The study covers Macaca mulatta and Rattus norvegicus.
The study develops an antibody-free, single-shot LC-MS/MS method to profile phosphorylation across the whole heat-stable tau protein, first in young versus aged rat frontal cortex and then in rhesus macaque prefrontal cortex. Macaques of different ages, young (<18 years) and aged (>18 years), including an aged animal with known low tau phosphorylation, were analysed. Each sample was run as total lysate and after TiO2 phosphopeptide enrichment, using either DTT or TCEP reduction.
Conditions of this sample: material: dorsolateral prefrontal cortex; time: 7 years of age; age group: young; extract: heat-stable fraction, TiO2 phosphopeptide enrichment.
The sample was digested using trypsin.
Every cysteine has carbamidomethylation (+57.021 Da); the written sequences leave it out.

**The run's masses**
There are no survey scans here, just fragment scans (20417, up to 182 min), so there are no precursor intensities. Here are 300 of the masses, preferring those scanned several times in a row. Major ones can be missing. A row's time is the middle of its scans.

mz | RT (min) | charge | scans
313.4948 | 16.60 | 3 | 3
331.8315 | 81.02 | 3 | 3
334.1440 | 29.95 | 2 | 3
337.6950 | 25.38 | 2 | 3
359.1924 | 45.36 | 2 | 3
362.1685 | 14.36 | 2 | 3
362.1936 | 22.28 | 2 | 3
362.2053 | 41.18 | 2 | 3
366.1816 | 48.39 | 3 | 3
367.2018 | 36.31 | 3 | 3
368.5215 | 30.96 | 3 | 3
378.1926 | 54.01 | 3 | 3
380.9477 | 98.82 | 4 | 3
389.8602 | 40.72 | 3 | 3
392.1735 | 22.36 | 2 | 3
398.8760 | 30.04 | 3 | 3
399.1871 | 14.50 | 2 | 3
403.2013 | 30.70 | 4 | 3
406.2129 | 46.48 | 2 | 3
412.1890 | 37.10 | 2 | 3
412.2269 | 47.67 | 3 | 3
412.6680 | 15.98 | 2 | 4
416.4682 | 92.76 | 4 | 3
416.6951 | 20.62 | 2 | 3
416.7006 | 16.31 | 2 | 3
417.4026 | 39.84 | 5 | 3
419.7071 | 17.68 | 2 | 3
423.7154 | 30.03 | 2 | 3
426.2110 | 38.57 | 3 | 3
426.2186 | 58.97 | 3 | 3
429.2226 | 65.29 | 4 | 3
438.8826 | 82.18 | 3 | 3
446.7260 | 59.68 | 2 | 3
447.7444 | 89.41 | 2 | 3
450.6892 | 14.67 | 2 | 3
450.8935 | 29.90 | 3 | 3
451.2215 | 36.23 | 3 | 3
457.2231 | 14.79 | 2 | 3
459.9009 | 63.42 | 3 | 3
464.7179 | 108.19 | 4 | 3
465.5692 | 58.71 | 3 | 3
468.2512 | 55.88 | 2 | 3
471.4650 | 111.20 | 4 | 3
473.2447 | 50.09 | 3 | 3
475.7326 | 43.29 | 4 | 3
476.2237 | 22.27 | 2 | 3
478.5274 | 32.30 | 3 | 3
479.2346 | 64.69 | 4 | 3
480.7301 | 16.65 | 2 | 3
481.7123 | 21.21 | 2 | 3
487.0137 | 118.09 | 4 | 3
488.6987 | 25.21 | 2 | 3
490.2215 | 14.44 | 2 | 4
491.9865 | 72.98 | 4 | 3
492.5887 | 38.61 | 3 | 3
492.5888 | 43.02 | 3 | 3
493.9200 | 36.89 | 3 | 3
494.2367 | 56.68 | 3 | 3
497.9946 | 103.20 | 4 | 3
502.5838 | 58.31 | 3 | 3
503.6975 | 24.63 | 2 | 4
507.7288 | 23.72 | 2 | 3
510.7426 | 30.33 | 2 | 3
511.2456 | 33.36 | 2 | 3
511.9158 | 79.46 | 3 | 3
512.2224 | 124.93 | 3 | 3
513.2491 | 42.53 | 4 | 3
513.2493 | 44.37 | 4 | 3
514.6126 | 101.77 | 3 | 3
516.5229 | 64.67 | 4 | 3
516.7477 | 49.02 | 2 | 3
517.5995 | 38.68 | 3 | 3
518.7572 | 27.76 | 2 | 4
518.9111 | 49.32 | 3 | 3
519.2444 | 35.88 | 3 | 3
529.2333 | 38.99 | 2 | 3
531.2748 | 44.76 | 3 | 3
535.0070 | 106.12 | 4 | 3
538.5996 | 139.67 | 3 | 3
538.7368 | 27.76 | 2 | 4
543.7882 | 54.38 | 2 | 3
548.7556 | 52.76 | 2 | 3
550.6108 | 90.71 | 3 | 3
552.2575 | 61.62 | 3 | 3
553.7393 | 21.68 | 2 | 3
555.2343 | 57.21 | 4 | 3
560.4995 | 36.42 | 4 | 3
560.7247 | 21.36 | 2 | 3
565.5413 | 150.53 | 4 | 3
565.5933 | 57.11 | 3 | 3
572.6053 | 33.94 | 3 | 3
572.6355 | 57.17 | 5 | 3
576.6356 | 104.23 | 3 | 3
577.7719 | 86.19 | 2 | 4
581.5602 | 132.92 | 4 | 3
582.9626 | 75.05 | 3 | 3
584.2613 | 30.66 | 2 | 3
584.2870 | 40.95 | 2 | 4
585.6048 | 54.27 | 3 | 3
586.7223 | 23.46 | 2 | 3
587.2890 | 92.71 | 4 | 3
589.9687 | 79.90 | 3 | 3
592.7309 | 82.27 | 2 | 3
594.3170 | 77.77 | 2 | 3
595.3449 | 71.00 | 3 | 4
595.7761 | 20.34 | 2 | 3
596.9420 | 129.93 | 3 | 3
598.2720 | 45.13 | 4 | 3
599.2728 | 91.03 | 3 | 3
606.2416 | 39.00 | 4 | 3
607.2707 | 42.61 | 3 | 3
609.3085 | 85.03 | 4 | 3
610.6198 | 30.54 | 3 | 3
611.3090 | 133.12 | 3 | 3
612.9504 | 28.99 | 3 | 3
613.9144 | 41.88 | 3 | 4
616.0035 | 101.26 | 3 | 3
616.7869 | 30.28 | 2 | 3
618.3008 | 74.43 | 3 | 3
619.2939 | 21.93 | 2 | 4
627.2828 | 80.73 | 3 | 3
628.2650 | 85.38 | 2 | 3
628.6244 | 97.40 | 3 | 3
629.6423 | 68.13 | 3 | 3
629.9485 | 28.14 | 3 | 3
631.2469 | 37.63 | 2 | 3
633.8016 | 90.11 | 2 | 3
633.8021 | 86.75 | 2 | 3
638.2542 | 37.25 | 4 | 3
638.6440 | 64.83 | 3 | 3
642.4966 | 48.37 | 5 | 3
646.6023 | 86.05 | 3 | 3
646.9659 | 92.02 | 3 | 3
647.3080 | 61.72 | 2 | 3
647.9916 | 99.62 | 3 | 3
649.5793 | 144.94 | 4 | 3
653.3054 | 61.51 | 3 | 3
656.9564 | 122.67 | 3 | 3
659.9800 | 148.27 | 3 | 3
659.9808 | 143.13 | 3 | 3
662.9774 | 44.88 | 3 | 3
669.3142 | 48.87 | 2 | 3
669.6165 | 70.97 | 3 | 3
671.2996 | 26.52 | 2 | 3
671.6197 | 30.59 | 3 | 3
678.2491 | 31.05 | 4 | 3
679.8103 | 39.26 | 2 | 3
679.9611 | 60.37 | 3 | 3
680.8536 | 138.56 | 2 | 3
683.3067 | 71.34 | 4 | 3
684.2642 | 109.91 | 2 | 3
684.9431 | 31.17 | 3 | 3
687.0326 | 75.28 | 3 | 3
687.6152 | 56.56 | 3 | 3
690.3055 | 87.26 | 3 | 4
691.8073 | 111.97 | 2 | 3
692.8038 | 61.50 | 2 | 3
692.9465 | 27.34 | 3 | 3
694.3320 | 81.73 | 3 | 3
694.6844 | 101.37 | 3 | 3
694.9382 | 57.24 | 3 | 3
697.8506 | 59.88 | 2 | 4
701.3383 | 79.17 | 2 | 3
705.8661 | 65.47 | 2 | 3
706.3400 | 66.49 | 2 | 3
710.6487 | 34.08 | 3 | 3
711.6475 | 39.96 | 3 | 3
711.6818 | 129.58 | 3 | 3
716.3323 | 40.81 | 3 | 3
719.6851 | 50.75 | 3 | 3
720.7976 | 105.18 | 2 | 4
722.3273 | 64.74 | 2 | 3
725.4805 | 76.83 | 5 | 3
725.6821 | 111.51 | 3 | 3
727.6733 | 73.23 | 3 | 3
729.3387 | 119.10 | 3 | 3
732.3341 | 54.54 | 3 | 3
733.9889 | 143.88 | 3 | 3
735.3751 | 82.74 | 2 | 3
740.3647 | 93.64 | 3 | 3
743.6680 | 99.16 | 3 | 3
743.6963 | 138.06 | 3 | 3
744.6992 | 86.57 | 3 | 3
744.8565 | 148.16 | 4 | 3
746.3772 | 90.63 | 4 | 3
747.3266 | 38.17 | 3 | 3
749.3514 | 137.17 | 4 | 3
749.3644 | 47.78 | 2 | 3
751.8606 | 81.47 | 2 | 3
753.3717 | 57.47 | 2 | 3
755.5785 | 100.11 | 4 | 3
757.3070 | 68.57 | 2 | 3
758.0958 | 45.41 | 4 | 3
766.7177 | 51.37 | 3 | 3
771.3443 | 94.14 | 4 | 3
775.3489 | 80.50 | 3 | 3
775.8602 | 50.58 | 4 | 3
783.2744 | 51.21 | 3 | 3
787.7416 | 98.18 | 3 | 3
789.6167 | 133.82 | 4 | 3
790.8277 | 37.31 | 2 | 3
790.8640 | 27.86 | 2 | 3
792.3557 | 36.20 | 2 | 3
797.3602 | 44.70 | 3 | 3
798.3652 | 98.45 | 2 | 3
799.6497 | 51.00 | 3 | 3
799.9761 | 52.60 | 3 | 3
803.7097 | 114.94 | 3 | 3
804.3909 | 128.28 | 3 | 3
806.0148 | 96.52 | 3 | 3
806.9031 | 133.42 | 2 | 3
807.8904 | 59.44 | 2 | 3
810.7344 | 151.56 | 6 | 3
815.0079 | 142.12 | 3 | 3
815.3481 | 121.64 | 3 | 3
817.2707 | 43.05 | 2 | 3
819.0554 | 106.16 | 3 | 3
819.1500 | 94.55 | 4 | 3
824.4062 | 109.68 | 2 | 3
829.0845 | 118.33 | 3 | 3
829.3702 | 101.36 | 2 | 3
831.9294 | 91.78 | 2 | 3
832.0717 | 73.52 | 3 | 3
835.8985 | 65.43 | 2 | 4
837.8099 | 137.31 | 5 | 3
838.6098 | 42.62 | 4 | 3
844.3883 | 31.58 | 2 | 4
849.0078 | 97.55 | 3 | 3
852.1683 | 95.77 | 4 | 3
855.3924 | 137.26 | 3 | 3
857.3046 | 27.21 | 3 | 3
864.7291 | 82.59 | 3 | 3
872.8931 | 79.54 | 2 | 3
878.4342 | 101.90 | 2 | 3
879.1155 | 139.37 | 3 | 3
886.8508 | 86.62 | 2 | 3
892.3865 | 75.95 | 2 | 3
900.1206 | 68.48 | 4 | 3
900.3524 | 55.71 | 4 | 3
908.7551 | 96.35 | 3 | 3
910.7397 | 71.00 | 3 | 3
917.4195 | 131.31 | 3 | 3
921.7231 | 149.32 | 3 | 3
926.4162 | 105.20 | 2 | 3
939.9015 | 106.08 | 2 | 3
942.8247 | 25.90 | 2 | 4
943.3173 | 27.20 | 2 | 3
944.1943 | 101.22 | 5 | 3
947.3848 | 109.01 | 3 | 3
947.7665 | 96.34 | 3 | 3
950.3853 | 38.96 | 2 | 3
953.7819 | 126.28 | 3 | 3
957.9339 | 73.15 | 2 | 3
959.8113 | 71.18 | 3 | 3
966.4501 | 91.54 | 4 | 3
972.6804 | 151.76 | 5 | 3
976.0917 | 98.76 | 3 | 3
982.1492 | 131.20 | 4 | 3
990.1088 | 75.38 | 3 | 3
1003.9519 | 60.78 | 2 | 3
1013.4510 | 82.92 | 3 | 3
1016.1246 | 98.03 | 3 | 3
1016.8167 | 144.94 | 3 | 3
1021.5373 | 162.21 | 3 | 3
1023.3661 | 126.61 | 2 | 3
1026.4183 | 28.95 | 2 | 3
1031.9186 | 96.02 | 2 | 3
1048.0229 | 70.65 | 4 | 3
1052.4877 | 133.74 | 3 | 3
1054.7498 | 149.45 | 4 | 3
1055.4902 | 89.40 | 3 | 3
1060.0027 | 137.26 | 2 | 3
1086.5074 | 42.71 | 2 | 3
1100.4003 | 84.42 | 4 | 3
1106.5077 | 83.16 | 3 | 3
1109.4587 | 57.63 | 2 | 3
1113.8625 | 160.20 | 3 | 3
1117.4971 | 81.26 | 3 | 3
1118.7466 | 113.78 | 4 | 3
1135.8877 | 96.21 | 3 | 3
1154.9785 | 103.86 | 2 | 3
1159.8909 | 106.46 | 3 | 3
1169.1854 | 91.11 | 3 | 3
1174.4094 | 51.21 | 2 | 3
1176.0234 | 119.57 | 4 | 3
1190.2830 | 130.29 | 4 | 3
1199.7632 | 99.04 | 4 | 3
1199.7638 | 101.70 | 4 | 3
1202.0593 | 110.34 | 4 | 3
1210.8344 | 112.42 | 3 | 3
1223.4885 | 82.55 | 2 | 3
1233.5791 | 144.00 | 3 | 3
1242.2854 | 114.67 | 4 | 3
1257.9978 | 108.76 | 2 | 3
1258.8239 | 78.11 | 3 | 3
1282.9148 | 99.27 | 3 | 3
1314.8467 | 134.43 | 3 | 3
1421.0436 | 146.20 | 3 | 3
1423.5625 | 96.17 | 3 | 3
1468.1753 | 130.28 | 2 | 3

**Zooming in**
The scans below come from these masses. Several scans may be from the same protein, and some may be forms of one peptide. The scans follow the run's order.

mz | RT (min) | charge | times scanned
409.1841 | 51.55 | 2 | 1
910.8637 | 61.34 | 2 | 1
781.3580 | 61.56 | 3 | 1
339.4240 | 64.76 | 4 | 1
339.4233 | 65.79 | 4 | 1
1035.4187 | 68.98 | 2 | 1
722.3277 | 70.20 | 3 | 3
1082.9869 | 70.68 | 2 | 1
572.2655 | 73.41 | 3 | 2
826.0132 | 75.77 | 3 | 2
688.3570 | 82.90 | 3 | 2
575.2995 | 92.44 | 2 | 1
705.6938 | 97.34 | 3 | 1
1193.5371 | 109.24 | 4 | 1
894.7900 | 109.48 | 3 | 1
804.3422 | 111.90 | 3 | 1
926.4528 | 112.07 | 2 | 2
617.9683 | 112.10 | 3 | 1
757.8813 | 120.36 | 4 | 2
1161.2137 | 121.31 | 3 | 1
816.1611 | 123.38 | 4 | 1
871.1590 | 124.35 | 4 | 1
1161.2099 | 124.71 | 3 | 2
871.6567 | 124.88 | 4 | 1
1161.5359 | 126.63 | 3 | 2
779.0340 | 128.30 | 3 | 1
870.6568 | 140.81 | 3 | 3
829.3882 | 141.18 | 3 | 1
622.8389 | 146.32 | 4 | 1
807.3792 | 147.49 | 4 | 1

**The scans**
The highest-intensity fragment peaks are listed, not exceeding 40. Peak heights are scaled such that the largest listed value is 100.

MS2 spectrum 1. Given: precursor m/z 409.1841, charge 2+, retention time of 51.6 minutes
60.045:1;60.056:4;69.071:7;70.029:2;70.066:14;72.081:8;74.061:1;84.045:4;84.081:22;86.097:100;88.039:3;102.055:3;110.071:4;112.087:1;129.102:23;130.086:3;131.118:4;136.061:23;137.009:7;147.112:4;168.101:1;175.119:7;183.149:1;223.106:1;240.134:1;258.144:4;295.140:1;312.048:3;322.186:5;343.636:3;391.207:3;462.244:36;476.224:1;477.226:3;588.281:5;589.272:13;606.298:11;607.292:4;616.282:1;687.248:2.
Match: not identified

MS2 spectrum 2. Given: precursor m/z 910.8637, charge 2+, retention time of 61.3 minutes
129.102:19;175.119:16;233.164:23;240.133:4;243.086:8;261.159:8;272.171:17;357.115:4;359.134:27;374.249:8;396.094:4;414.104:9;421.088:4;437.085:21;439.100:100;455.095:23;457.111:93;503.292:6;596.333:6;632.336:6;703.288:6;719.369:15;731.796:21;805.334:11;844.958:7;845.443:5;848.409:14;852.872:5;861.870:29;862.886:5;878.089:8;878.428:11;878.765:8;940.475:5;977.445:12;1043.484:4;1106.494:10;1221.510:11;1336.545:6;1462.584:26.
Match: LFGS(ph)DDEEESEEAKR (confident, 99%)
Peak annotations: y_1 175.119 | a_2 233.164 | b_2 261.159 | y_3 374.249 | y_4 503.292 | y_5 632.336 | y_12-98^2 703.288 | y_6 719.369 | y_13-98^2 731.796 | y_14-98^2 805.334 | y_7 848.409 | precursor-98^2 861.870 | y_8 977.445 | y_9 1106.494 | y_10 1221.510 | y_11 1336.545 | y_13-98 1462.584

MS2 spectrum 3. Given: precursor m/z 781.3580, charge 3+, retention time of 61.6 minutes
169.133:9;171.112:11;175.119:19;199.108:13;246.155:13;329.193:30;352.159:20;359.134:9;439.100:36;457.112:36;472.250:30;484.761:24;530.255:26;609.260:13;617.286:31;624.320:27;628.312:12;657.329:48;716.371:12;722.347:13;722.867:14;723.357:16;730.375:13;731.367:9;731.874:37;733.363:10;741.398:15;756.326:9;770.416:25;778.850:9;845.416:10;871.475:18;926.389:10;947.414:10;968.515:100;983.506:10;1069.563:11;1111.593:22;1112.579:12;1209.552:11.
Match: SSPVNNHSS(ph)PGQTPTLGQPEAR with an M+1 precursor (tentative, 45%) / SS(ph)PVNNHSSPGQTPTLGQPEAR with an M+1 precursor (doubtful, 20%) / SSPVNNHS(ph)SPGQTPTLGQPEAR with an M+1 precursor (doubtful, 10%) / S(ph)SPVNNHSSPGQTPTLGQPEAR with an M+1 precursor (doubtful, 10%)
Same sequence; the site is what is uncertain.
Peak annotations for the first candidate: y_1 175.119 | y_2 246.155 | y_4 472.250 | y_9^2 484.761 | y_6 657.329 | y_7 770.416 | y_9 968.515 | y_10 1069.563

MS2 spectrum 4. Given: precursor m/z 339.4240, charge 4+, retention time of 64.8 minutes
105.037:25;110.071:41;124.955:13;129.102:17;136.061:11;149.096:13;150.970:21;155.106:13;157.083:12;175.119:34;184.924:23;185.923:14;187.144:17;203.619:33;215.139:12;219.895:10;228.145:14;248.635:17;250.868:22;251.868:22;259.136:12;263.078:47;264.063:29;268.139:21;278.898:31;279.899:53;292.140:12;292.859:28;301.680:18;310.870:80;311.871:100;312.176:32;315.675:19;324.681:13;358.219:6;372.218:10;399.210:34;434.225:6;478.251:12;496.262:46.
Match: RASHT(ph)LLPSHR (leaning, 65%) / RAS(ph)HTLLPSHR (doubtful, 30%)
Same sequence; the site is what is uncertain.
Peak annotations for the first candidate: immonium H 110.071 | y_1 175.119 | b_2 228.145 | y_4^2 248.635 | b_5-98^2 268.139 | y_2 312.176 | b_6-98^2 324.681 | y_3 399.210 | b_4-18 434.225 | y_4-18 478.251 | y_4 496.262

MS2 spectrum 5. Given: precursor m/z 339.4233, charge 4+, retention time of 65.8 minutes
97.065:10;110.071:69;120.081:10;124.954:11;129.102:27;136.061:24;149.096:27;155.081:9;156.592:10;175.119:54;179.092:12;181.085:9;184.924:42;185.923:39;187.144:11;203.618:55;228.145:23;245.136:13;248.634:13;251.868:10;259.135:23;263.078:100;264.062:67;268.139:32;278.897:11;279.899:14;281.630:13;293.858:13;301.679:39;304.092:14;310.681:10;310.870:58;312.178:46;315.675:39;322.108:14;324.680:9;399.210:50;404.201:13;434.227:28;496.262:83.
Match: RASHT(ph)LLPSHR (tentative, 55%) / RAS(ph)HTLLPSHR (tentative, 40%)
Same sequence; the site is what is uncertain.
Peak annotations for the first candidate: immonium H 110.071 | y_2^2 156.592 | y_1 175.119 | b_2 228.145 | y_4^2 248.634 | b_5-98^2 268.139 | y_2 312.178 | b_6-98^2 324.680 | y_3 399.210 | b_4-18 434.227 | y_4 496.262

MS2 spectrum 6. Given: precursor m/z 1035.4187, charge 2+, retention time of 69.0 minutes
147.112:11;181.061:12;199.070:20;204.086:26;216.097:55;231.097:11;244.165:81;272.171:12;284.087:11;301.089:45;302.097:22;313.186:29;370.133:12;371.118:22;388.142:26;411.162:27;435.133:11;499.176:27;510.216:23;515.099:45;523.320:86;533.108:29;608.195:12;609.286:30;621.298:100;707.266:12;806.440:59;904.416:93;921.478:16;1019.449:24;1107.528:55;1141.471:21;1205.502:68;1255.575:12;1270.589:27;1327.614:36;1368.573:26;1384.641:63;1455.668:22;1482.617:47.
Match: SQGDEAGGYGEDGPEPLS(ph)PK (confident, 99%)
Peak annotations: y_1 147.112 | b_2-17 199.070 | b_2 216.097 | y_2 244.165 | int GDE-18 284.087 | int GDE 302.097 | y_3-98 313.186 | b_4-18 370.133 | b_4-17 371.118 | b_4 388.142 | y_3 411.162 | b_5-18 499.176 | y_5-98 523.320 | y_5 621.298 | y_8-98 806.440 | y_8 904.416 | y_9 1019.449 | y_11-98 1107.528 | y_11 1205.502 | y_12-98 1270.589 | y_13-98 1327.614 | y_12 1368.573 | y_14-98 1384.641 | y_15-98 1455.668 | y_14 1482.617

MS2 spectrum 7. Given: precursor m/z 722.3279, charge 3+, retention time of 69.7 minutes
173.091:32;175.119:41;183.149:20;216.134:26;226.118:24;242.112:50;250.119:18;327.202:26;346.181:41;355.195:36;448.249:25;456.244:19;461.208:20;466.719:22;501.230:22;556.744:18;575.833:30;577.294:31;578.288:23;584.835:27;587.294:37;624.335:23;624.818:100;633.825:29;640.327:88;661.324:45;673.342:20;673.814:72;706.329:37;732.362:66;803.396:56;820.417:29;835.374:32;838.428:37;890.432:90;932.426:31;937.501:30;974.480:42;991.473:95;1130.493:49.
Match: KPDAEVPTVES(ph)PEEEATTR (confident, 99%)
Peak annotations: y_1 175.119 | y_4 448.249 | y_8^2 466.719 | y_9-98^2 501.230 | y_5 577.294 | b_6 640.327 | y_6 706.329 | b_8-18 820.417 | y_7 835.374 | b_8 838.428 | y_8 932.426 | b_9 937.501 | y_10-98 1130.493

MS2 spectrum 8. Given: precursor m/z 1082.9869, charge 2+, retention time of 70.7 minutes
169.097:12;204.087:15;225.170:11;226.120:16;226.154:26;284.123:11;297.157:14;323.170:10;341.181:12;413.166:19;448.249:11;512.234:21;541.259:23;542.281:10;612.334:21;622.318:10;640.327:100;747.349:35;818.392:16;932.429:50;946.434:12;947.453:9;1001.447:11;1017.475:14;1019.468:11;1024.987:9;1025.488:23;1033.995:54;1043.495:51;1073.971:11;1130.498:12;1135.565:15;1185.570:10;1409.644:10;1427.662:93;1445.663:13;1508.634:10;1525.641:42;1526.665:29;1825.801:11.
Same neutral mass as scan 7, at another charge. Shared peaks include scan 7's b_6, y_4 and y_8.
Match: KPDAEVPTVES(ph)PEEEATTR (leaning, 75%) / KPDAEVPT(ph)VESPEEEATTR (doubtful, 15%)
Same sequence; the site is what is uncertain.
Peak annotations for the first candidate: b_2 226.154 | int PDA 284.123 | b_3-18 323.170 | b_3 341.181 | int PDAE 413.166 | y_4 448.249 | int PDAEV 512.234 | b_5 541.259 | a_6 612.334 | b_6-18 622.318 | b_6 640.327 | y_8 932.429 | y_9-98 1001.447 | precursor-98^2 1033.995 | precursor-18^2 1073.971 | y_10-98 1130.498 | b_11-98 1135.565 | y_13-98 1427.662 | y_13 1525.641

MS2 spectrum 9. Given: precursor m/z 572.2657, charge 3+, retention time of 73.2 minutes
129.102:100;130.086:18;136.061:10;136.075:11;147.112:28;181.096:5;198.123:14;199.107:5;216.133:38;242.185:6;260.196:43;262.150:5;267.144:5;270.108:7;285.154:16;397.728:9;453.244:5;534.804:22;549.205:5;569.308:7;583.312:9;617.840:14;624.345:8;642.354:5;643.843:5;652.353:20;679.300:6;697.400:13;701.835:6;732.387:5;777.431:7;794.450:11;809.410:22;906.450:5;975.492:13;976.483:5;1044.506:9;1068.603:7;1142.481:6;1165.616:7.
Match: SKS(ph)PS(ph)PPRLTEDLK (leaning, 80%) / S(ph)KSPS(ph)PPRLTEDLK (doubtful, 10%)
Same sequence; the site is what is uncertain.
Peak annotations for the first candidate: y_1-18 129.102 | y_1-17 130.086 | y_1 147.112 | b_2-18 198.123 | b_2-17 199.107 | b_2 216.133 | y_2-18 242.185 | y_2 260.196 | b_3-98 285.154 | y_9^2 534.804 | b_5-98 549.205 | y_11-98^2 617.840 | y_9 1068.603

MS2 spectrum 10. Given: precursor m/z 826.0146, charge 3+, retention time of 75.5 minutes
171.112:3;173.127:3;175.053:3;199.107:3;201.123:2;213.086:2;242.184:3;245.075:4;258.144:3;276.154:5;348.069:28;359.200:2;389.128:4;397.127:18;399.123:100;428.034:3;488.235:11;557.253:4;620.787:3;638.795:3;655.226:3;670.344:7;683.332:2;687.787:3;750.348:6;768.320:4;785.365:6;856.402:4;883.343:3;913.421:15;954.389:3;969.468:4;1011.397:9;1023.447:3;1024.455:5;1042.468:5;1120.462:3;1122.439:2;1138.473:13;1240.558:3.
Match: ISDFGMSREEADGIY(ph)AAS(ph)AGLR (tentative, 55%) / ISDFGMS(ph)REEADGIYAAS(ph)AGLR (doubtful, 5%)
Same sequence; the site is what is uncertain.
Peak annotations for the first candidate: a_2 173.127 | b_2 201.123 | b_9 1023.447 | y_10-18 1120.462 | y_10 1138.473

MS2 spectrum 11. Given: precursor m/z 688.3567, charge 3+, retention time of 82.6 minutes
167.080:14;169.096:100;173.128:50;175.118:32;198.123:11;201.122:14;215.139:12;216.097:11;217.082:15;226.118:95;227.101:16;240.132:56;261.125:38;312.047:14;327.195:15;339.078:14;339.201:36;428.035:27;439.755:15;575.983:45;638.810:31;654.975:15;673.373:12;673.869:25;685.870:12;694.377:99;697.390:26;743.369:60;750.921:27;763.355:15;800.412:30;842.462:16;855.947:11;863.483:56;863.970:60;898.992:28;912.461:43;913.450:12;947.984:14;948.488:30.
Match: APAPQLPSIPDRS(ph)PRPQR (fairly confident, 90%)
Peak annotations: b_2 169.096 | int SI-28 173.128 | y_1 175.118 | int PQ-28 198.123 | int SI 201.122 | int PQ 226.118 | b_3 240.132 | y_5^2 327.195 | int PQL 339.201 | y_7-98^2 439.755 | y_12-98^2 694.377 | y_12^2 743.369 | y_13-98^2 750.921 | y_15-98^2 863.483 | y_16-98^2 898.992 | y_15^2 912.461 | y_16^2 947.984 | y_16^2+i 948.488

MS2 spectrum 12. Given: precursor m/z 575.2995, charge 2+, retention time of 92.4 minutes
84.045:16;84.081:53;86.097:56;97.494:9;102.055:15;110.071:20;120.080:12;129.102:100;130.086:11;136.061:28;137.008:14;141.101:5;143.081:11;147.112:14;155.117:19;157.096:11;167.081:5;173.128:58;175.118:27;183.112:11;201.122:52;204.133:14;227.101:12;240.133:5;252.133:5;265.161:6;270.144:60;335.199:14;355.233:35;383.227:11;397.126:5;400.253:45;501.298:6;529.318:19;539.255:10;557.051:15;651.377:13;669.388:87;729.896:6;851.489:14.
Match: SLS(ph)LPATPVGK (confident, 98%)
Peak annotations: immonium K-17 84.081 | immonium L/I 86.097 | y_1-18 129.102 | y_1-17 130.086 | y_1 147.112 | int VG 157.096 | a_2 173.128 | b_2-18 183.112 | b_2 201.122 | y_2 204.133 | b_3-98 270.144 | y_7^2 335.199 | b_4-98 383.227 | y_4 400.253 | y_5 501.298 | y_7-18 651.377 | y_7 669.388 | y_9-98 851.489

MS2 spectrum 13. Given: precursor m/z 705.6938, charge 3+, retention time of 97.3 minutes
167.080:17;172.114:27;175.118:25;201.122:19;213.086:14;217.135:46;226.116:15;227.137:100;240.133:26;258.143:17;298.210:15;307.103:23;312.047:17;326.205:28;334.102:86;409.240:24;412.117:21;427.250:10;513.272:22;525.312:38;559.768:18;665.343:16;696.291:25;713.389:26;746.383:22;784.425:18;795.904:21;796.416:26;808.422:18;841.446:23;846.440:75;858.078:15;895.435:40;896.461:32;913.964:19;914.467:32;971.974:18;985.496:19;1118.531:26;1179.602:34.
Match: (ac)-ALVTVSRS(ph)PPGSGASTPVGPR (fairly confident, 90%) / (ac)-ALVTVS(ph)RSPPGSGASTPVGPR (doubtful, 10%)
Same sequence; the site is what is uncertain.
Peak annotations for the first candidate: y_1 175.118 | int VT 201.122 | b_2 227.137 | a_3 298.210 | b_3 326.205 | b_4-18 409.240 | b_4 427.250 | y_5 525.312 | y_7 713.389 | y_16-98^2 746.383 | y_8 784.425 | y_9 841.446 | y_18-98^2 846.440 | y_18^2 895.435 | y_11 985.496 | y_13 1179.602

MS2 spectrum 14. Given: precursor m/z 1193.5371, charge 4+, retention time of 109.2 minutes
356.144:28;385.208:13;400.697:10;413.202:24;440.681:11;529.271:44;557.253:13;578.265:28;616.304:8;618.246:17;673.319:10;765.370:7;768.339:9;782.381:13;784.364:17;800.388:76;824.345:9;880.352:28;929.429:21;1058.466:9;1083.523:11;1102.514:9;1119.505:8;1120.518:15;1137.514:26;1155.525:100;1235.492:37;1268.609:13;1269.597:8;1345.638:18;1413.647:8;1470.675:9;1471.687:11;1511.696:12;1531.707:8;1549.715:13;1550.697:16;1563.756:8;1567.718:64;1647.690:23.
Match: unassigned

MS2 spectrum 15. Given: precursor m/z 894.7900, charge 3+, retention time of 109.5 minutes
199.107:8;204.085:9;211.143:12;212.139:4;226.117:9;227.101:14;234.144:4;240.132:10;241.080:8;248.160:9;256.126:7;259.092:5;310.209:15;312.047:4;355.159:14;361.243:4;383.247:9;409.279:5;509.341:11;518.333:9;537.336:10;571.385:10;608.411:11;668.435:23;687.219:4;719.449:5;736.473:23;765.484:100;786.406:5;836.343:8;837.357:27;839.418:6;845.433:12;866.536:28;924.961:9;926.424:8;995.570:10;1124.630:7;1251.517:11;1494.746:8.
Match: KAPLVVQPEQTAS(ph)EEETPPPLLTK (leaning, 65%) / KAPLVVQPEQT(ph)ASEEETPPPLLTK (doubtful, 30%)
Same sequence; the site is what is uncertain.
Peak annotations for the first candidate: int TP 199.107 | int PL 211.143 | int QP 226.117 | int PE 227.101 | int EE-18 241.080 | y_2 248.160 | int EE 259.092 | int QPE 355.159 | y_3 361.243 | y_7^2 383.247 | int PLVV 409.279 | b_5 509.341 | int PPPLL 518.333 | int PLVVQ 537.336 | y_5 571.385 | b_6 608.411 | y_6 668.435 | b_7-17 719.449 | b_7 736.473 | y_7 765.484 | y_8 866.536 | y_17-98^2 924.961 | y_9 995.570 | y_10 1124.630 | y_14-98 1494.746

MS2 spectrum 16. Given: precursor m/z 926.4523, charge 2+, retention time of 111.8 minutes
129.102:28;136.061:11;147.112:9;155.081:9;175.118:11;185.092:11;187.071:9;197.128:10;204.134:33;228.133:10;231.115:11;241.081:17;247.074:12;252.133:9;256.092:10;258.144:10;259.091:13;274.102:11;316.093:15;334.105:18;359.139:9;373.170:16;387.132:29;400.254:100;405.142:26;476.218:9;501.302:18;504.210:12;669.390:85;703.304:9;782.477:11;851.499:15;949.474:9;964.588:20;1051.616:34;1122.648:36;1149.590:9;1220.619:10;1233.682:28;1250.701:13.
Against scan 12, this peptide measures about 702.31 Da heavier. Recurring here: scan 12's y_1, y_2, y_4, y_5 and y_7.
Match: MDSAVQASLS(ph)LPATPVGK (confident, 99%)
Peak annotations: y_1-18 129.102 | y_1 147.112 | int PV 197.128 | y_2 204.134 | int VQ 228.133 | b_2 247.074 | int DSA-18 256.092 | int SAV 258.144 | int DSA 274.102 | b_3-18 316.093 | b_3 334.105 | int DSAV 373.170 | b_4-18 387.132 | y_4 400.254 | b_4 405.142 | a_5 476.218 | y_5 501.302 | b_5 504.210 | y_7 669.390 | b_7 703.304 | y_8 782.477 | y_9-98 851.499 | y_9 949.474 | y_11-98 1051.616 | y_12-98 1122.648 | y_11 1149.590 | y_12 1220.619 | y_13-98 1250.701

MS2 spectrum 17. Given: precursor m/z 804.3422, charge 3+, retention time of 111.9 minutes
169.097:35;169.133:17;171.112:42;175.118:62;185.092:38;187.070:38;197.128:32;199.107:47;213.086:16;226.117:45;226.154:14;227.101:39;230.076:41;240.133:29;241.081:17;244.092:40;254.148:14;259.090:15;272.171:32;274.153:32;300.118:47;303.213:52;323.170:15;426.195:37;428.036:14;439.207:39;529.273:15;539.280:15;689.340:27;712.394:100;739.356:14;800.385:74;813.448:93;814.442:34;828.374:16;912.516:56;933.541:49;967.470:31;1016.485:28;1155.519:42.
Match: none found

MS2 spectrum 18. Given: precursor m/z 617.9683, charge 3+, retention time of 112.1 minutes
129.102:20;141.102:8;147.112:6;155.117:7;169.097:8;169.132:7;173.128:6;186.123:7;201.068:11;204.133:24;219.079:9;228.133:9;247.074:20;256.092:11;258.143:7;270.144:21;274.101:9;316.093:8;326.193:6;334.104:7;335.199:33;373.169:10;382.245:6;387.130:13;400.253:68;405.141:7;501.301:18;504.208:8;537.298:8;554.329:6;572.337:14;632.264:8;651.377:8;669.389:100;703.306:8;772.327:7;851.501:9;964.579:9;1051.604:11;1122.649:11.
The same neutral mass as scan 16, in a different charge state and at about the same time. The peaks in common include scan 16's b_4, b_5, b_7, y_1, y_2, y_4, y_5 and y_7.
Match: MDSAVQASLS(ph)LPATPVGK (fairly confident, 95%) / MDSAVQAS(ph)LSLPATPVGK (doubtful, 5%)
Same sequence; the site is what is uncertain.
Peak annotations for the first candidate: y_1-18 129.102 | int PA-28 141.102 | y_1 147.112 | int PA 169.097 | y_2-18 186.123 | y_2 204.133 | a_2 219.079 | int VQ 228.133 | b_2 247.074 | int DSA-18 256.092 | int SAV 258.143 | int PAT 270.144 | int DSA 274.101 | b_3-18 316.093 | y_7-18^2 326.193 | b_3 334.104 | y_7^2 335.199 | int DSAV 373.169 | y_4-18 382.245 | b_4-18 387.130 | y_4 400.253 | b_4 405.141 | y_5 501.301 | b_5 504.208 | y_6-18 554.329 | y_6 572.337 | b_6 632.264 | y_7-18 651.377 | y_7 669.389 | b_7 703.306 | b_8-18 772.327 | y_9-98 851.501 | y_10-98 964.579 | y_11-98 1051.604 | y_12-98 1122.649

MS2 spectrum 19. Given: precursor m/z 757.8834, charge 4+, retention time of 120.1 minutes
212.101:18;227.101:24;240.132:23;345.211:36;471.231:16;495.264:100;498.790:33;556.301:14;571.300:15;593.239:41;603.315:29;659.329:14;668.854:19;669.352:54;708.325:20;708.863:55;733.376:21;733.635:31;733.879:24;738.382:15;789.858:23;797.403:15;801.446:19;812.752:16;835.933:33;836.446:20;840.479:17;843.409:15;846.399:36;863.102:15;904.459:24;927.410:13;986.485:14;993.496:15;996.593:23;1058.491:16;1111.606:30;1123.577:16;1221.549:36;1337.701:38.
Match: S(ph)PARTPPASLYHGYLPEN(deam)GVLRPEPTK (fairly confident, 90%)
Peak annotations: int PE 227.101 | y_3 345.211 | int LYHG 471.231 | b_5-98 495.264 | y_9^2 498.790 | y_10^2 556.301 | y_5 571.300 | b_5 593.239 | y_16^3 603.315 | b_13-98^2 659.329 | y_12^2 669.352 | b_13^2 708.325 | precursor-98^4 733.376 | b_14^2 789.858 | b_15-98^2 797.403 | y_22^3 812.752 | y_15^2 835.933 | y_7 840.479 | b_15^2 846.399 | y_16^2 904.459 | b_9-18 927.410 | y_9 996.593 | b_10 1058.491 | y_10 1111.606 | b_11-98 1123.577 | b_11 1221.549 | y_12 1337.701

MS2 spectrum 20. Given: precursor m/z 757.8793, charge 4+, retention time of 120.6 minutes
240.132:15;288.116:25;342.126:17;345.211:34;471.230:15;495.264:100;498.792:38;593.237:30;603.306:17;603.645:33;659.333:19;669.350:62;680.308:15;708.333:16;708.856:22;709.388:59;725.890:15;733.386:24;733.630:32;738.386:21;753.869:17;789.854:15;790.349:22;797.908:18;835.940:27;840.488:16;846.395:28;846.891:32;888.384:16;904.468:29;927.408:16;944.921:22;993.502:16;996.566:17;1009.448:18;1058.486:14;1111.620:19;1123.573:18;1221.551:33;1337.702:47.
The same precursor as scan 19. A modification may sit on another residue here, which would move the fragments between the two sites. Shared peaks include that scan's y_7, y_9^2, y_10, y_12, y_12^2, y_15^2, y_16^2 and y_16^3.
Match: SPART(ph)PPASLYHGYLPEN(deam)GVLRPEPTK (fairly confident, 90%)
Peak annotations: b_5-18^2 288.116 | int PEN(deam) 342.126 | y_3 345.211 | int LYHG 471.230 | b_5-98 495.264 | y_9^2 498.792 | b_5 593.237 | y_16^3 603.306 | y_16^3+i 603.645 | b_13-98^2 659.333 | y_12^2 669.350 | b_13^2 708.333 | y_6-18 709.388 | y_13^2 725.890 | precursor-98^4 733.386 | precursor-98^4+i 733.630 | b_14^2 789.854 | y_15^2 835.940 | y_7 840.488 | b_15^2 846.395 | b_15^2+i 846.891 | y_16^2 904.468 | b_9-18 927.408 | y_9 996.566 | b_10 1058.486 | y_10 1111.620 | b_11-98 1123.573 | b_11 1221.551 | y_12 1337.702

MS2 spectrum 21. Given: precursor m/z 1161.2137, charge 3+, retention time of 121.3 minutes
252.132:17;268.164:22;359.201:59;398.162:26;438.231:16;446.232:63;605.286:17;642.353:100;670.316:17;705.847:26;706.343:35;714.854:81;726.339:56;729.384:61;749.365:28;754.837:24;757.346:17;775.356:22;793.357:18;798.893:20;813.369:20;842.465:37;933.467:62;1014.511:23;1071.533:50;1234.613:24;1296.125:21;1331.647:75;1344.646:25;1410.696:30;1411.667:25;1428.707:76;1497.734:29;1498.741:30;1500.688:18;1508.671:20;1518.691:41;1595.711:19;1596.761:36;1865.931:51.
Match: SSPGLYTSPGQDSLQPTAVS(ph)PPYGGDISPVSPSR (fairly confident, 90%)
Peak annotations: int PGL 268.164 | y_3 359.201 | int PGQD 398.162 | y_4 446.232 | b_6 605.286 | y_6 642.353 | y_14-18^2 705.847 | b_7 706.343 | y_14^2 714.854 | y_7 729.384 | y_15-98^2 749.365 | b_8-18 775.356 | b_8 793.357 | y_16-98^2 798.893 | y_8 842.465 | y_19-98^2 933.467 | y_10 1014.511 | y_11 1071.533 | y_12 1234.613 | y_26-98^2 1296.125 | y_13 1331.647 | y_14-18 1410.696 | y_14-17 1411.667 | y_14 1428.707 | y_15-98 1497.734 | y_15-98+i 1498.741 | b_15-18 1500.688 | b_15 1518.691 | y_15 1595.711 | y_31-18^2 1596.761 | y_19-98 1865.931

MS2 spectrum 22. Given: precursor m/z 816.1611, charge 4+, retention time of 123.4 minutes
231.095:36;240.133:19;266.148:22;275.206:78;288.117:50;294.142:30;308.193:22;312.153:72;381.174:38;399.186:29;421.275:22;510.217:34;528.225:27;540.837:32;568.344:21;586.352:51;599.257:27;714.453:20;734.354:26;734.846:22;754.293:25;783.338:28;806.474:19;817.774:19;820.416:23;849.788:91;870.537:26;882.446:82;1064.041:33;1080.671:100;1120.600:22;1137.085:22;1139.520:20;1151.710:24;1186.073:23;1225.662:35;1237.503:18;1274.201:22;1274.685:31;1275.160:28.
Match: ETVSEAPPLLFS(ph)DEEEKEAPLGVKPVDKK (fairly confident, 90%)
Peak annotations: b_2 231.095 | int APP 266.148 | y_2 275.206 | int SEA 288.117 | int PPL 308.193 | b_3-18 312.153 | b_4-18 399.186 | int PPLL 421.275 | b_5-18 528.225 | y_10^2 540.837 | y_5-18 568.344 | y_5 586.352 | b_6-18 599.257 | y_6 714.453 | y_8 870.537 | y_23^3 882.446 | y_19-98^2 1064.041 | y_10 1080.671 | y_20-98^2 1120.600 | y_11 1151.710 | y_22-98^2 1225.662

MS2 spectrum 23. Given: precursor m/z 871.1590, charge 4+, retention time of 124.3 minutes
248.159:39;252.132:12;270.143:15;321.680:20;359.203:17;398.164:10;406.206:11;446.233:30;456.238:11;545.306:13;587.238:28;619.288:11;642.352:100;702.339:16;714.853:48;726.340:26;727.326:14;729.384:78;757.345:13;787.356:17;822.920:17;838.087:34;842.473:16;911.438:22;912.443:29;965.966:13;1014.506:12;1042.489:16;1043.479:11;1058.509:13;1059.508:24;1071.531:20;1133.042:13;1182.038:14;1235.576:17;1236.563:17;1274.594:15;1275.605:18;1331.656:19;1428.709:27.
Match: SSPGLYTS(ph)PGQDSLQPTAVSPPYGGDISPVSPSR (doubtful, 30%) / SS(ph)PGLYTSPGQDSLQPTAVSPPYGGDISPVSPSR (doubtful, 30%) / S(ph)SPGLYTSPGQDSLQPTAVSPPYGGDISPVSPSR (doubtful, 10%) / SSPGLY(ph)TSPGQDSLQPTAVSPPYGGDISPVSPSR (doubtful, 5%)
Same sequence; the site is what is uncertain.
Peak annotations for the first candidate: int PTA-18 252.132 | int PTA 270.143 | y_6^2 321.680 | y_3 359.203 | int PGQD 398.164 | y_4 446.233 | y_5 545.306 | int PPYGGD 587.238 | y_6 642.352 | y_14^2 714.853 | y_7 729.384 | y_8 842.473 | y_10 1014.506 | y_11 1071.531 | y_13 1331.656 | y_14 1428.709

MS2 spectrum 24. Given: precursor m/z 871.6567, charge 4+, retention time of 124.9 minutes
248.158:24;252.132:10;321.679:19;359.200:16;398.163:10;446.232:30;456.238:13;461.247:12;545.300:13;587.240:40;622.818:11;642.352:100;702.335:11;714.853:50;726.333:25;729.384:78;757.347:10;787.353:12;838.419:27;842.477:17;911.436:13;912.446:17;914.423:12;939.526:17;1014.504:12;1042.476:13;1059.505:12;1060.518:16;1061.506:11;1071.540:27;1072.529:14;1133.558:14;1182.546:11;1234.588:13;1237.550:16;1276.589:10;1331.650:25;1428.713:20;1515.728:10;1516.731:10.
Match: SSPGLYTS(ph)PGQDSLQPTAVSPPYGGDISPVSPSR with an M+2 precursor (doubtful, 30%) / SS(ph)PGLYTSPGQDSLQPTAVSPPYGGDISPVSPSR with an M+2 precursor (doubtful, 25%) / S(ph)SPGLYTSPGQDSLQPTAVSPPYGGDISPVSPSR with an M+2 precursor (doubtful, 10%) / SSPGLYT(ph)SPGQDSLQPTAVSPPYGGDISPVSPSR with an M+2 precursor (doubtful, 5%)
Same sequence; the site is what is uncertain.
Peak annotations for the first candidate: y_6^2 321.679 | y_3 359.200 | int PGQD 398.163 | y_4 446.232 | int PTAVS 456.238 | y_5 545.300 | int PPYGGD 587.240 | y_6 642.352 | y_14^2 714.853 | y_7 729.384 | y_10 1014.504 | y_11 1071.540 | y_12 1234.588 | y_13 1331.650 | y_14 1428.713 | y_15 1515.728 | y_15+i 1516.731

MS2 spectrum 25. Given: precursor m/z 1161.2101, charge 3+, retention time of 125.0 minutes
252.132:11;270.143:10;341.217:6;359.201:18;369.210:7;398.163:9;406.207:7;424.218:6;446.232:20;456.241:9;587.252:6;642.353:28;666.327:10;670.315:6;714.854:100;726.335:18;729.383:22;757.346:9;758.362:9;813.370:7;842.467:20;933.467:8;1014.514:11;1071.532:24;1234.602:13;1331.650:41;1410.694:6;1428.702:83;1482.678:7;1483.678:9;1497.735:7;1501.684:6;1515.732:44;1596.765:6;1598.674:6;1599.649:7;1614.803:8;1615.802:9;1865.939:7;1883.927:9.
Match: SS(ph)PGLYTSPGQDSLQPTAVSPPYGGDISPVSPSR (doubtful, 35%) / SSPGLYTS(ph)PGQDSLQPTAVSPPYGGDISPVSPSR (doubtful, 25%) / S(ph)SPGLYTSPGQDSLQPTAVSPPYGGDISPVSPSR (doubtful, 15%) / SSPGLYT(ph)SPGQDSLQPTAVSPPYGGDISPVSPSR (doubtful, 5%)
Same sequence; the site is what is uncertain.
Peak annotations for the first candidate: int PTA-18 252.132 | int PTA 270.143 | y_3 359.201 | int PTAV 369.210 | int PGQD 398.163 | b_5-98 424.218 | y_4 446.232 | int PTAVS 456.241 | y_6 642.353 | y_13^2 666.327 | y_14^2 714.854 | y_7 729.383 | y_15^2 758.362 | y_8 842.467 | y_19-18^2 933.467 | y_10 1014.514 | y_11 1071.532 | y_12 1234.602 | y_13 1331.650 | y_14-18 1410.694 | y_14 1428.702 | y_15-18 1497.735 | y_15 1515.732 | b_15 1598.674 | y_16 1614.803 | y_16+i 1615.802 | y_19-18 1865.939 | y_19 1883.927

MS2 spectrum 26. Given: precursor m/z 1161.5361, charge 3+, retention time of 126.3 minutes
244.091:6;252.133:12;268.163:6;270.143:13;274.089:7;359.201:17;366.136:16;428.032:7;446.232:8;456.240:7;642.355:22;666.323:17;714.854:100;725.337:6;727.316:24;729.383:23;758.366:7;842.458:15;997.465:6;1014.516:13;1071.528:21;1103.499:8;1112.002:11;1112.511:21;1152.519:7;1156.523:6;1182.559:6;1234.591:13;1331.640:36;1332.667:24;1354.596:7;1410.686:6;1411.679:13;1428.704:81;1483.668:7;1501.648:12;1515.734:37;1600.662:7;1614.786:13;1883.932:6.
Match: SS(ph)PGLYTSPGQDSLQPTAVSPPYGGDISPVSPSR with an M+1 precursor (doubtful, 20%) / SSPGLYTS(ph)PGQDSLQPTAVSPPYGGDISPVSPSR with an M+1 precursor (doubtful, 15%) / SSPGLYTS(ph)PGQ(deam)DSLQPTAVSPPYGGDISPVSPSR (doubtful, 15%) / SSPGLYTS(ph)PGQDSLQ(deam)PTAVSPPYGGDISPVSPSR (doubtful, 15%)
Peak annotations for the first candidate: int QD 244.091 | int PTA-18 252.133 | int PGL 268.163 | int PTA 270.143 | y_3 359.201 | y_4 446.232 | int PTAVS 456.240 | y_6 642.355 | y_13^2 666.323 | y_14^2 714.854 | y_7 729.383 | y_15^2 758.366 | y_8 842.458 | y_10 1014.516 | y_11 1071.528 | y_12 1234.591 | y_13 1331.640 | y_14-18 1410.686 | y_14-17 1411.679 | y_14 1428.704 | y_15 1515.734 | y_16 1614.786 | y_19 1883.932

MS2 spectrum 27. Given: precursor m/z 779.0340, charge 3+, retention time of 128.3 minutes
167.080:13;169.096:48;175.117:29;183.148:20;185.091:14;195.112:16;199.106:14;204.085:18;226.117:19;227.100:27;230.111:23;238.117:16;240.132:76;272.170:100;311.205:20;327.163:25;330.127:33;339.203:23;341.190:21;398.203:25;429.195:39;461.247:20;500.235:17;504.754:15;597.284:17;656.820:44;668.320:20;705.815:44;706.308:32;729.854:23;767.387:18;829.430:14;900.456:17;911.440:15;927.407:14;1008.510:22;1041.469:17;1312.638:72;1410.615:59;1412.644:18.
Match: ASPAAVEEAVPEWASCLKS(ph)PR (fairly confident, 90%)
Peak annotations: int SP-18 167.080 | int PA 169.096 | y_1 175.117 | int SP 185.091 | int PE-28 199.106 | int PE 227.100 | b_3-18 238.117 | int PAA 240.132 | y_2 272.170 | b_4 327.163 | int EEA 330.127 | int PAAV 339.203 | y_3-98 341.190 | b_5 398.203 | int AVEE 429.195 | int PAAVEE 597.284 | y_11-98^2 656.820 | y_11^2 705.815 | y_7-98 829.430 | y_8-98 900.456 | y_7 927.407 | y_11-98 1312.638 | y_11 1410.615

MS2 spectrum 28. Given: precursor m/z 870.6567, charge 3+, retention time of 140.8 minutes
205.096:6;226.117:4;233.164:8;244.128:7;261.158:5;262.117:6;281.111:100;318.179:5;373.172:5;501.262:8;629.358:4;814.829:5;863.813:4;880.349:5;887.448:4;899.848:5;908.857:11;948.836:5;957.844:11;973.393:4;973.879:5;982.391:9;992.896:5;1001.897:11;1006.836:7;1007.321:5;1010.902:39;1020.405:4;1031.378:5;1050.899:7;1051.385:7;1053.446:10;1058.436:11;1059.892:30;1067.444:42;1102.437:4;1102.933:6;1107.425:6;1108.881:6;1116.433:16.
Match: unassigned

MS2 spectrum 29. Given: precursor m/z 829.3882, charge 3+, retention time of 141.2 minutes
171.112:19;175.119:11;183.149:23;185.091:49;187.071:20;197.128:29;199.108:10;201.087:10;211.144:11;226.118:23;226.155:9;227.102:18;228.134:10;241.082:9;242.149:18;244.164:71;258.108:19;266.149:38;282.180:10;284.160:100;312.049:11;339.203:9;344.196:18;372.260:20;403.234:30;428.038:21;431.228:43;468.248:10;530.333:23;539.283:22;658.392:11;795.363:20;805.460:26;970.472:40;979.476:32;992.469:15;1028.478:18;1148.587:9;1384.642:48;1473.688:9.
Match: SPVFPALGEASS(ph)DDDLFQSAKPK (tentative, 45%) / SPVFPALGEAS(ph)SDDDLFQSAKPK (tentative, 45%)
Same sequence; the site is what is uncertain.
Peak annotations for the first candidate: int LG 171.112 | b_2 185.091 | int GE 187.071 | int PV 197.128 | int EA 201.087 | y_2-18 226.155 | int ALG 242.149 | y_2 244.164 | int GEA 258.108 | b_3-18 266.149 | int PAL 282.180 | b_3 284.160 | int PALG 339.203 | int PVF 344.196 | y_3 372.260 | y_7^2 403.234 | b_4 431.228 | int PALGE 468.248 | y_5 530.333 | int PALGEA 539.283 | y_6 658.392 | y_7 805.460 | y_19-98^2 979.476 | y_19^2 1028.478 | y_10 1148.587

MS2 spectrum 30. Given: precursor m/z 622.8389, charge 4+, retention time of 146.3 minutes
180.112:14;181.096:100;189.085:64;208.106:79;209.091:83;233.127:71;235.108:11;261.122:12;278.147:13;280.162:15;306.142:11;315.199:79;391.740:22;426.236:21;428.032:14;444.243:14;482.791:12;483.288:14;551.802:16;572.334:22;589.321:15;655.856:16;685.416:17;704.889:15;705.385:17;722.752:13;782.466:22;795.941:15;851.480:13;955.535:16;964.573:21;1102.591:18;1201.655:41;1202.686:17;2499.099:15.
Match: QPPYQLRPSLFVLS(ph)PIKEPAK (fairly confident, 90%)
Peak annotations: b_2-18 208.106 | b_2-17 209.091 | int PY-28 233.127 | int PY 261.122 | b_3-17 306.142 | y_3 315.199 | y_7^2 391.740 | y_4-18 426.236 | y_4 444.243 | y_9-98^2 482.791 | y_9-98^2+i 483.288 | y_5 572.334 | y_6 685.416 | b_12-18^2 704.889 | b_12-17^2 705.385 | y_7 782.466 | y_8-98 851.480 | y_9-98 964.573

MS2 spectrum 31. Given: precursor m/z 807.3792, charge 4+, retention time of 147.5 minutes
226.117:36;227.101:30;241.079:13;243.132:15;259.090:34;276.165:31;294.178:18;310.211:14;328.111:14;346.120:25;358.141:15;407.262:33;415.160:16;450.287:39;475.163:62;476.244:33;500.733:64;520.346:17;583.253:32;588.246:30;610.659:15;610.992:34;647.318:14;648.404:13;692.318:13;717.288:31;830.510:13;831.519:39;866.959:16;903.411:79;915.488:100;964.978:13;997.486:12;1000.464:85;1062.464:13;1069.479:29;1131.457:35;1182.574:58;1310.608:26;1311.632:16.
Match: SEEEIEPMEGPAPPVLIQLS(ph)PPNTDAETR (confident, 99%)
Peak annotations: int GPA 226.117 | int EP 227.101 | int EE-18 241.079 | int EI 243.132 | int EE 259.090 | y_2 276.165 | int PPV 294.178 | int PVL 310.211 | b_3-18 328.111 | b_3 346.120 | int EPM 358.141 | int PPVL 407.262 | int PMEG 415.160 | b_4 475.163 | y_4 476.244 | y_9^2 500.733 | int PPVLI 520.346 | int PMEGPA 583.253 | b_5 588.246 | int PPVLIQ 648.404 | y_6 692.318 | b_6 717.288 | y_16-98^2 866.959 | y_8 903.411 | y_17-98^2 915.488 | y_9 1000.464 | y_10-98 1069.479 | b_10 1131.457 | y_11-98 1182.574

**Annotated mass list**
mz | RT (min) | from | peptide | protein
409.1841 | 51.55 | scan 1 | not assigned | -
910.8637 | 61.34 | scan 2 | LFGS(ph)DDEEESEEAKR | EEF1B2
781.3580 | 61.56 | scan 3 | SSPVNNHSS(ph)PGQTPTLGQPEAR with an M+1 precursor (site uncertain) | CEP170
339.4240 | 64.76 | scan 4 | RASHT(ph)LLPSHR (site uncertain) | ACIN1
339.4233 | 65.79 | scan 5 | RASHT(ph)LLPSHR (site uncertain) | ACIN1
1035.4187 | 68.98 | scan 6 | SQGDEAGGYGEDGPEPLS(ph)PK | OGFR
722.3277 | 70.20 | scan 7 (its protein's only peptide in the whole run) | KPDAEVPTVES(ph)PEEEATTR | AHNAK2 (rests on one peptide)
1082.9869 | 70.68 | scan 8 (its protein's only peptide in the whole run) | KPDAEVPTVES(ph)PEEEATTR (site uncertain) | AHNAK2 (rests on one peptide)
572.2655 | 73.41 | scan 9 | SKS(ph)PS(ph)PPRLTEDLK (site uncertain) | ACIN1
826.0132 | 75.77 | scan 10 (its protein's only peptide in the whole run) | ISDFGMSREEADGIY(ph)AAS(ph)AGLR (uncertain) | Fes, if the peptide is right (rests on one peptide)
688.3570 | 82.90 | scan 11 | APAPQLPSIPDRS(ph)PRPQR | NDST1
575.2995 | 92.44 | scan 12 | SLS(ph)LPATPVGK | NDEL1
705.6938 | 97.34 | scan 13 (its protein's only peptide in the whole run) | (ac)-ALVTVSRS(ph)PPGSGASTPVGPR (site uncertain) | SSH3 (rests on one peptide)
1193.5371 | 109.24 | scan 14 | not assigned | -
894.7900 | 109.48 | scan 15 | KAPLVVQPEQTAS(ph)EEETPPPLLTK (site uncertain) | ACIN1
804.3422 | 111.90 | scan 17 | not assigned | -
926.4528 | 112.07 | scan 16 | MDSAVQASLS(ph)LPATPVGK | NDEL1
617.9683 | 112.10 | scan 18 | MDSAVQASLS(ph)LPATPVGK (site uncertain) | NDEL1
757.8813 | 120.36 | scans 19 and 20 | SPART(ph)PPASLYHGYLPEN(deam)GVLRPEPTK | NDST1
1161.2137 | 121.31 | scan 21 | SSPGLYTSPGQDSLQPTAVS(ph)PPYGGDISPVSPSR | NDST1
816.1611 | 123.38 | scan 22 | ETVSEAPPLLFS(ph)DEEEKEAPLGVKPVDKK | FAM21A
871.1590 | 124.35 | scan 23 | SSPGLYTS(ph)PGQDSLQPTAVSPPYGGDISPVSPSR (only a guess) | NDST1, if the peptide is right
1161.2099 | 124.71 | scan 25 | SS(ph)PGLYTSPGQDSLQPTAVSPPYGGDISPVSPSR (site uncertain) | NDST1
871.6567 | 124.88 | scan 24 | SSPGLYTS(ph)PGQDSLQPTAVSPPYGGDISPVSPSR with an M+2 precursor (only a guess) | NDST1, if the peptide is right
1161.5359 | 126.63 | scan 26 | SS(ph)PGLYTSPGQDSLQPTAVSPPYGGDISPVSPSR with an M+1 precursor (only a guess) | NDST1, if the peptide is right
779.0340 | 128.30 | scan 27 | ASPAAVEEAVPEWASCLKS(ph)PR | NDST1
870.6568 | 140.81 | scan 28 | not assigned | -
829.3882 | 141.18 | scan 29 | SPVFPALGEASS(ph)DDDLFQSAKPK (site uncertain) | FAM21A
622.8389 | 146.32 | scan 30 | QPPYQLRPSLFVLS(ph)PIKEPAK | NDST1
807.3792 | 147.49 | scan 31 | SEEEIEPMEGPAPPVLIQLS(ph)PPNTDAETR | ACIN1

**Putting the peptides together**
- Scans 4, 5, 9, 15 and 31: 4 peptides of Apoptotic chromatin condensation inducer in the nucleus (ACIN1, A0A1D5QZ94). These scans cover residues 383-420, 433-461 and 558-568 of its 1340 residues.
- Scans 11, 19, 20, 21, 25, 27 and 30: 5 peptides of N-deacetylase and N-sulfotransferase 1 (NDST1, F6PL92). These scans cover residues 513-530, 684-704, 779-826 and 863-896 of its 1141 residues. Scans 23, 24 and 26 may belong here too.
- Scans 12, 16 and 18: 2 peptides of Nuclear distribution protein nudE-like 1 (NDEL1, A0A5F8A9T7). These scans cover residues 206-223 of its 380 residues.
- Scans 22 and 29: 2 peptides of WASH complex subunit FAM21A (FAM21A, H9Z8S6). These scans cover residues 715-743 and 1163-1185 of its 1335 residues.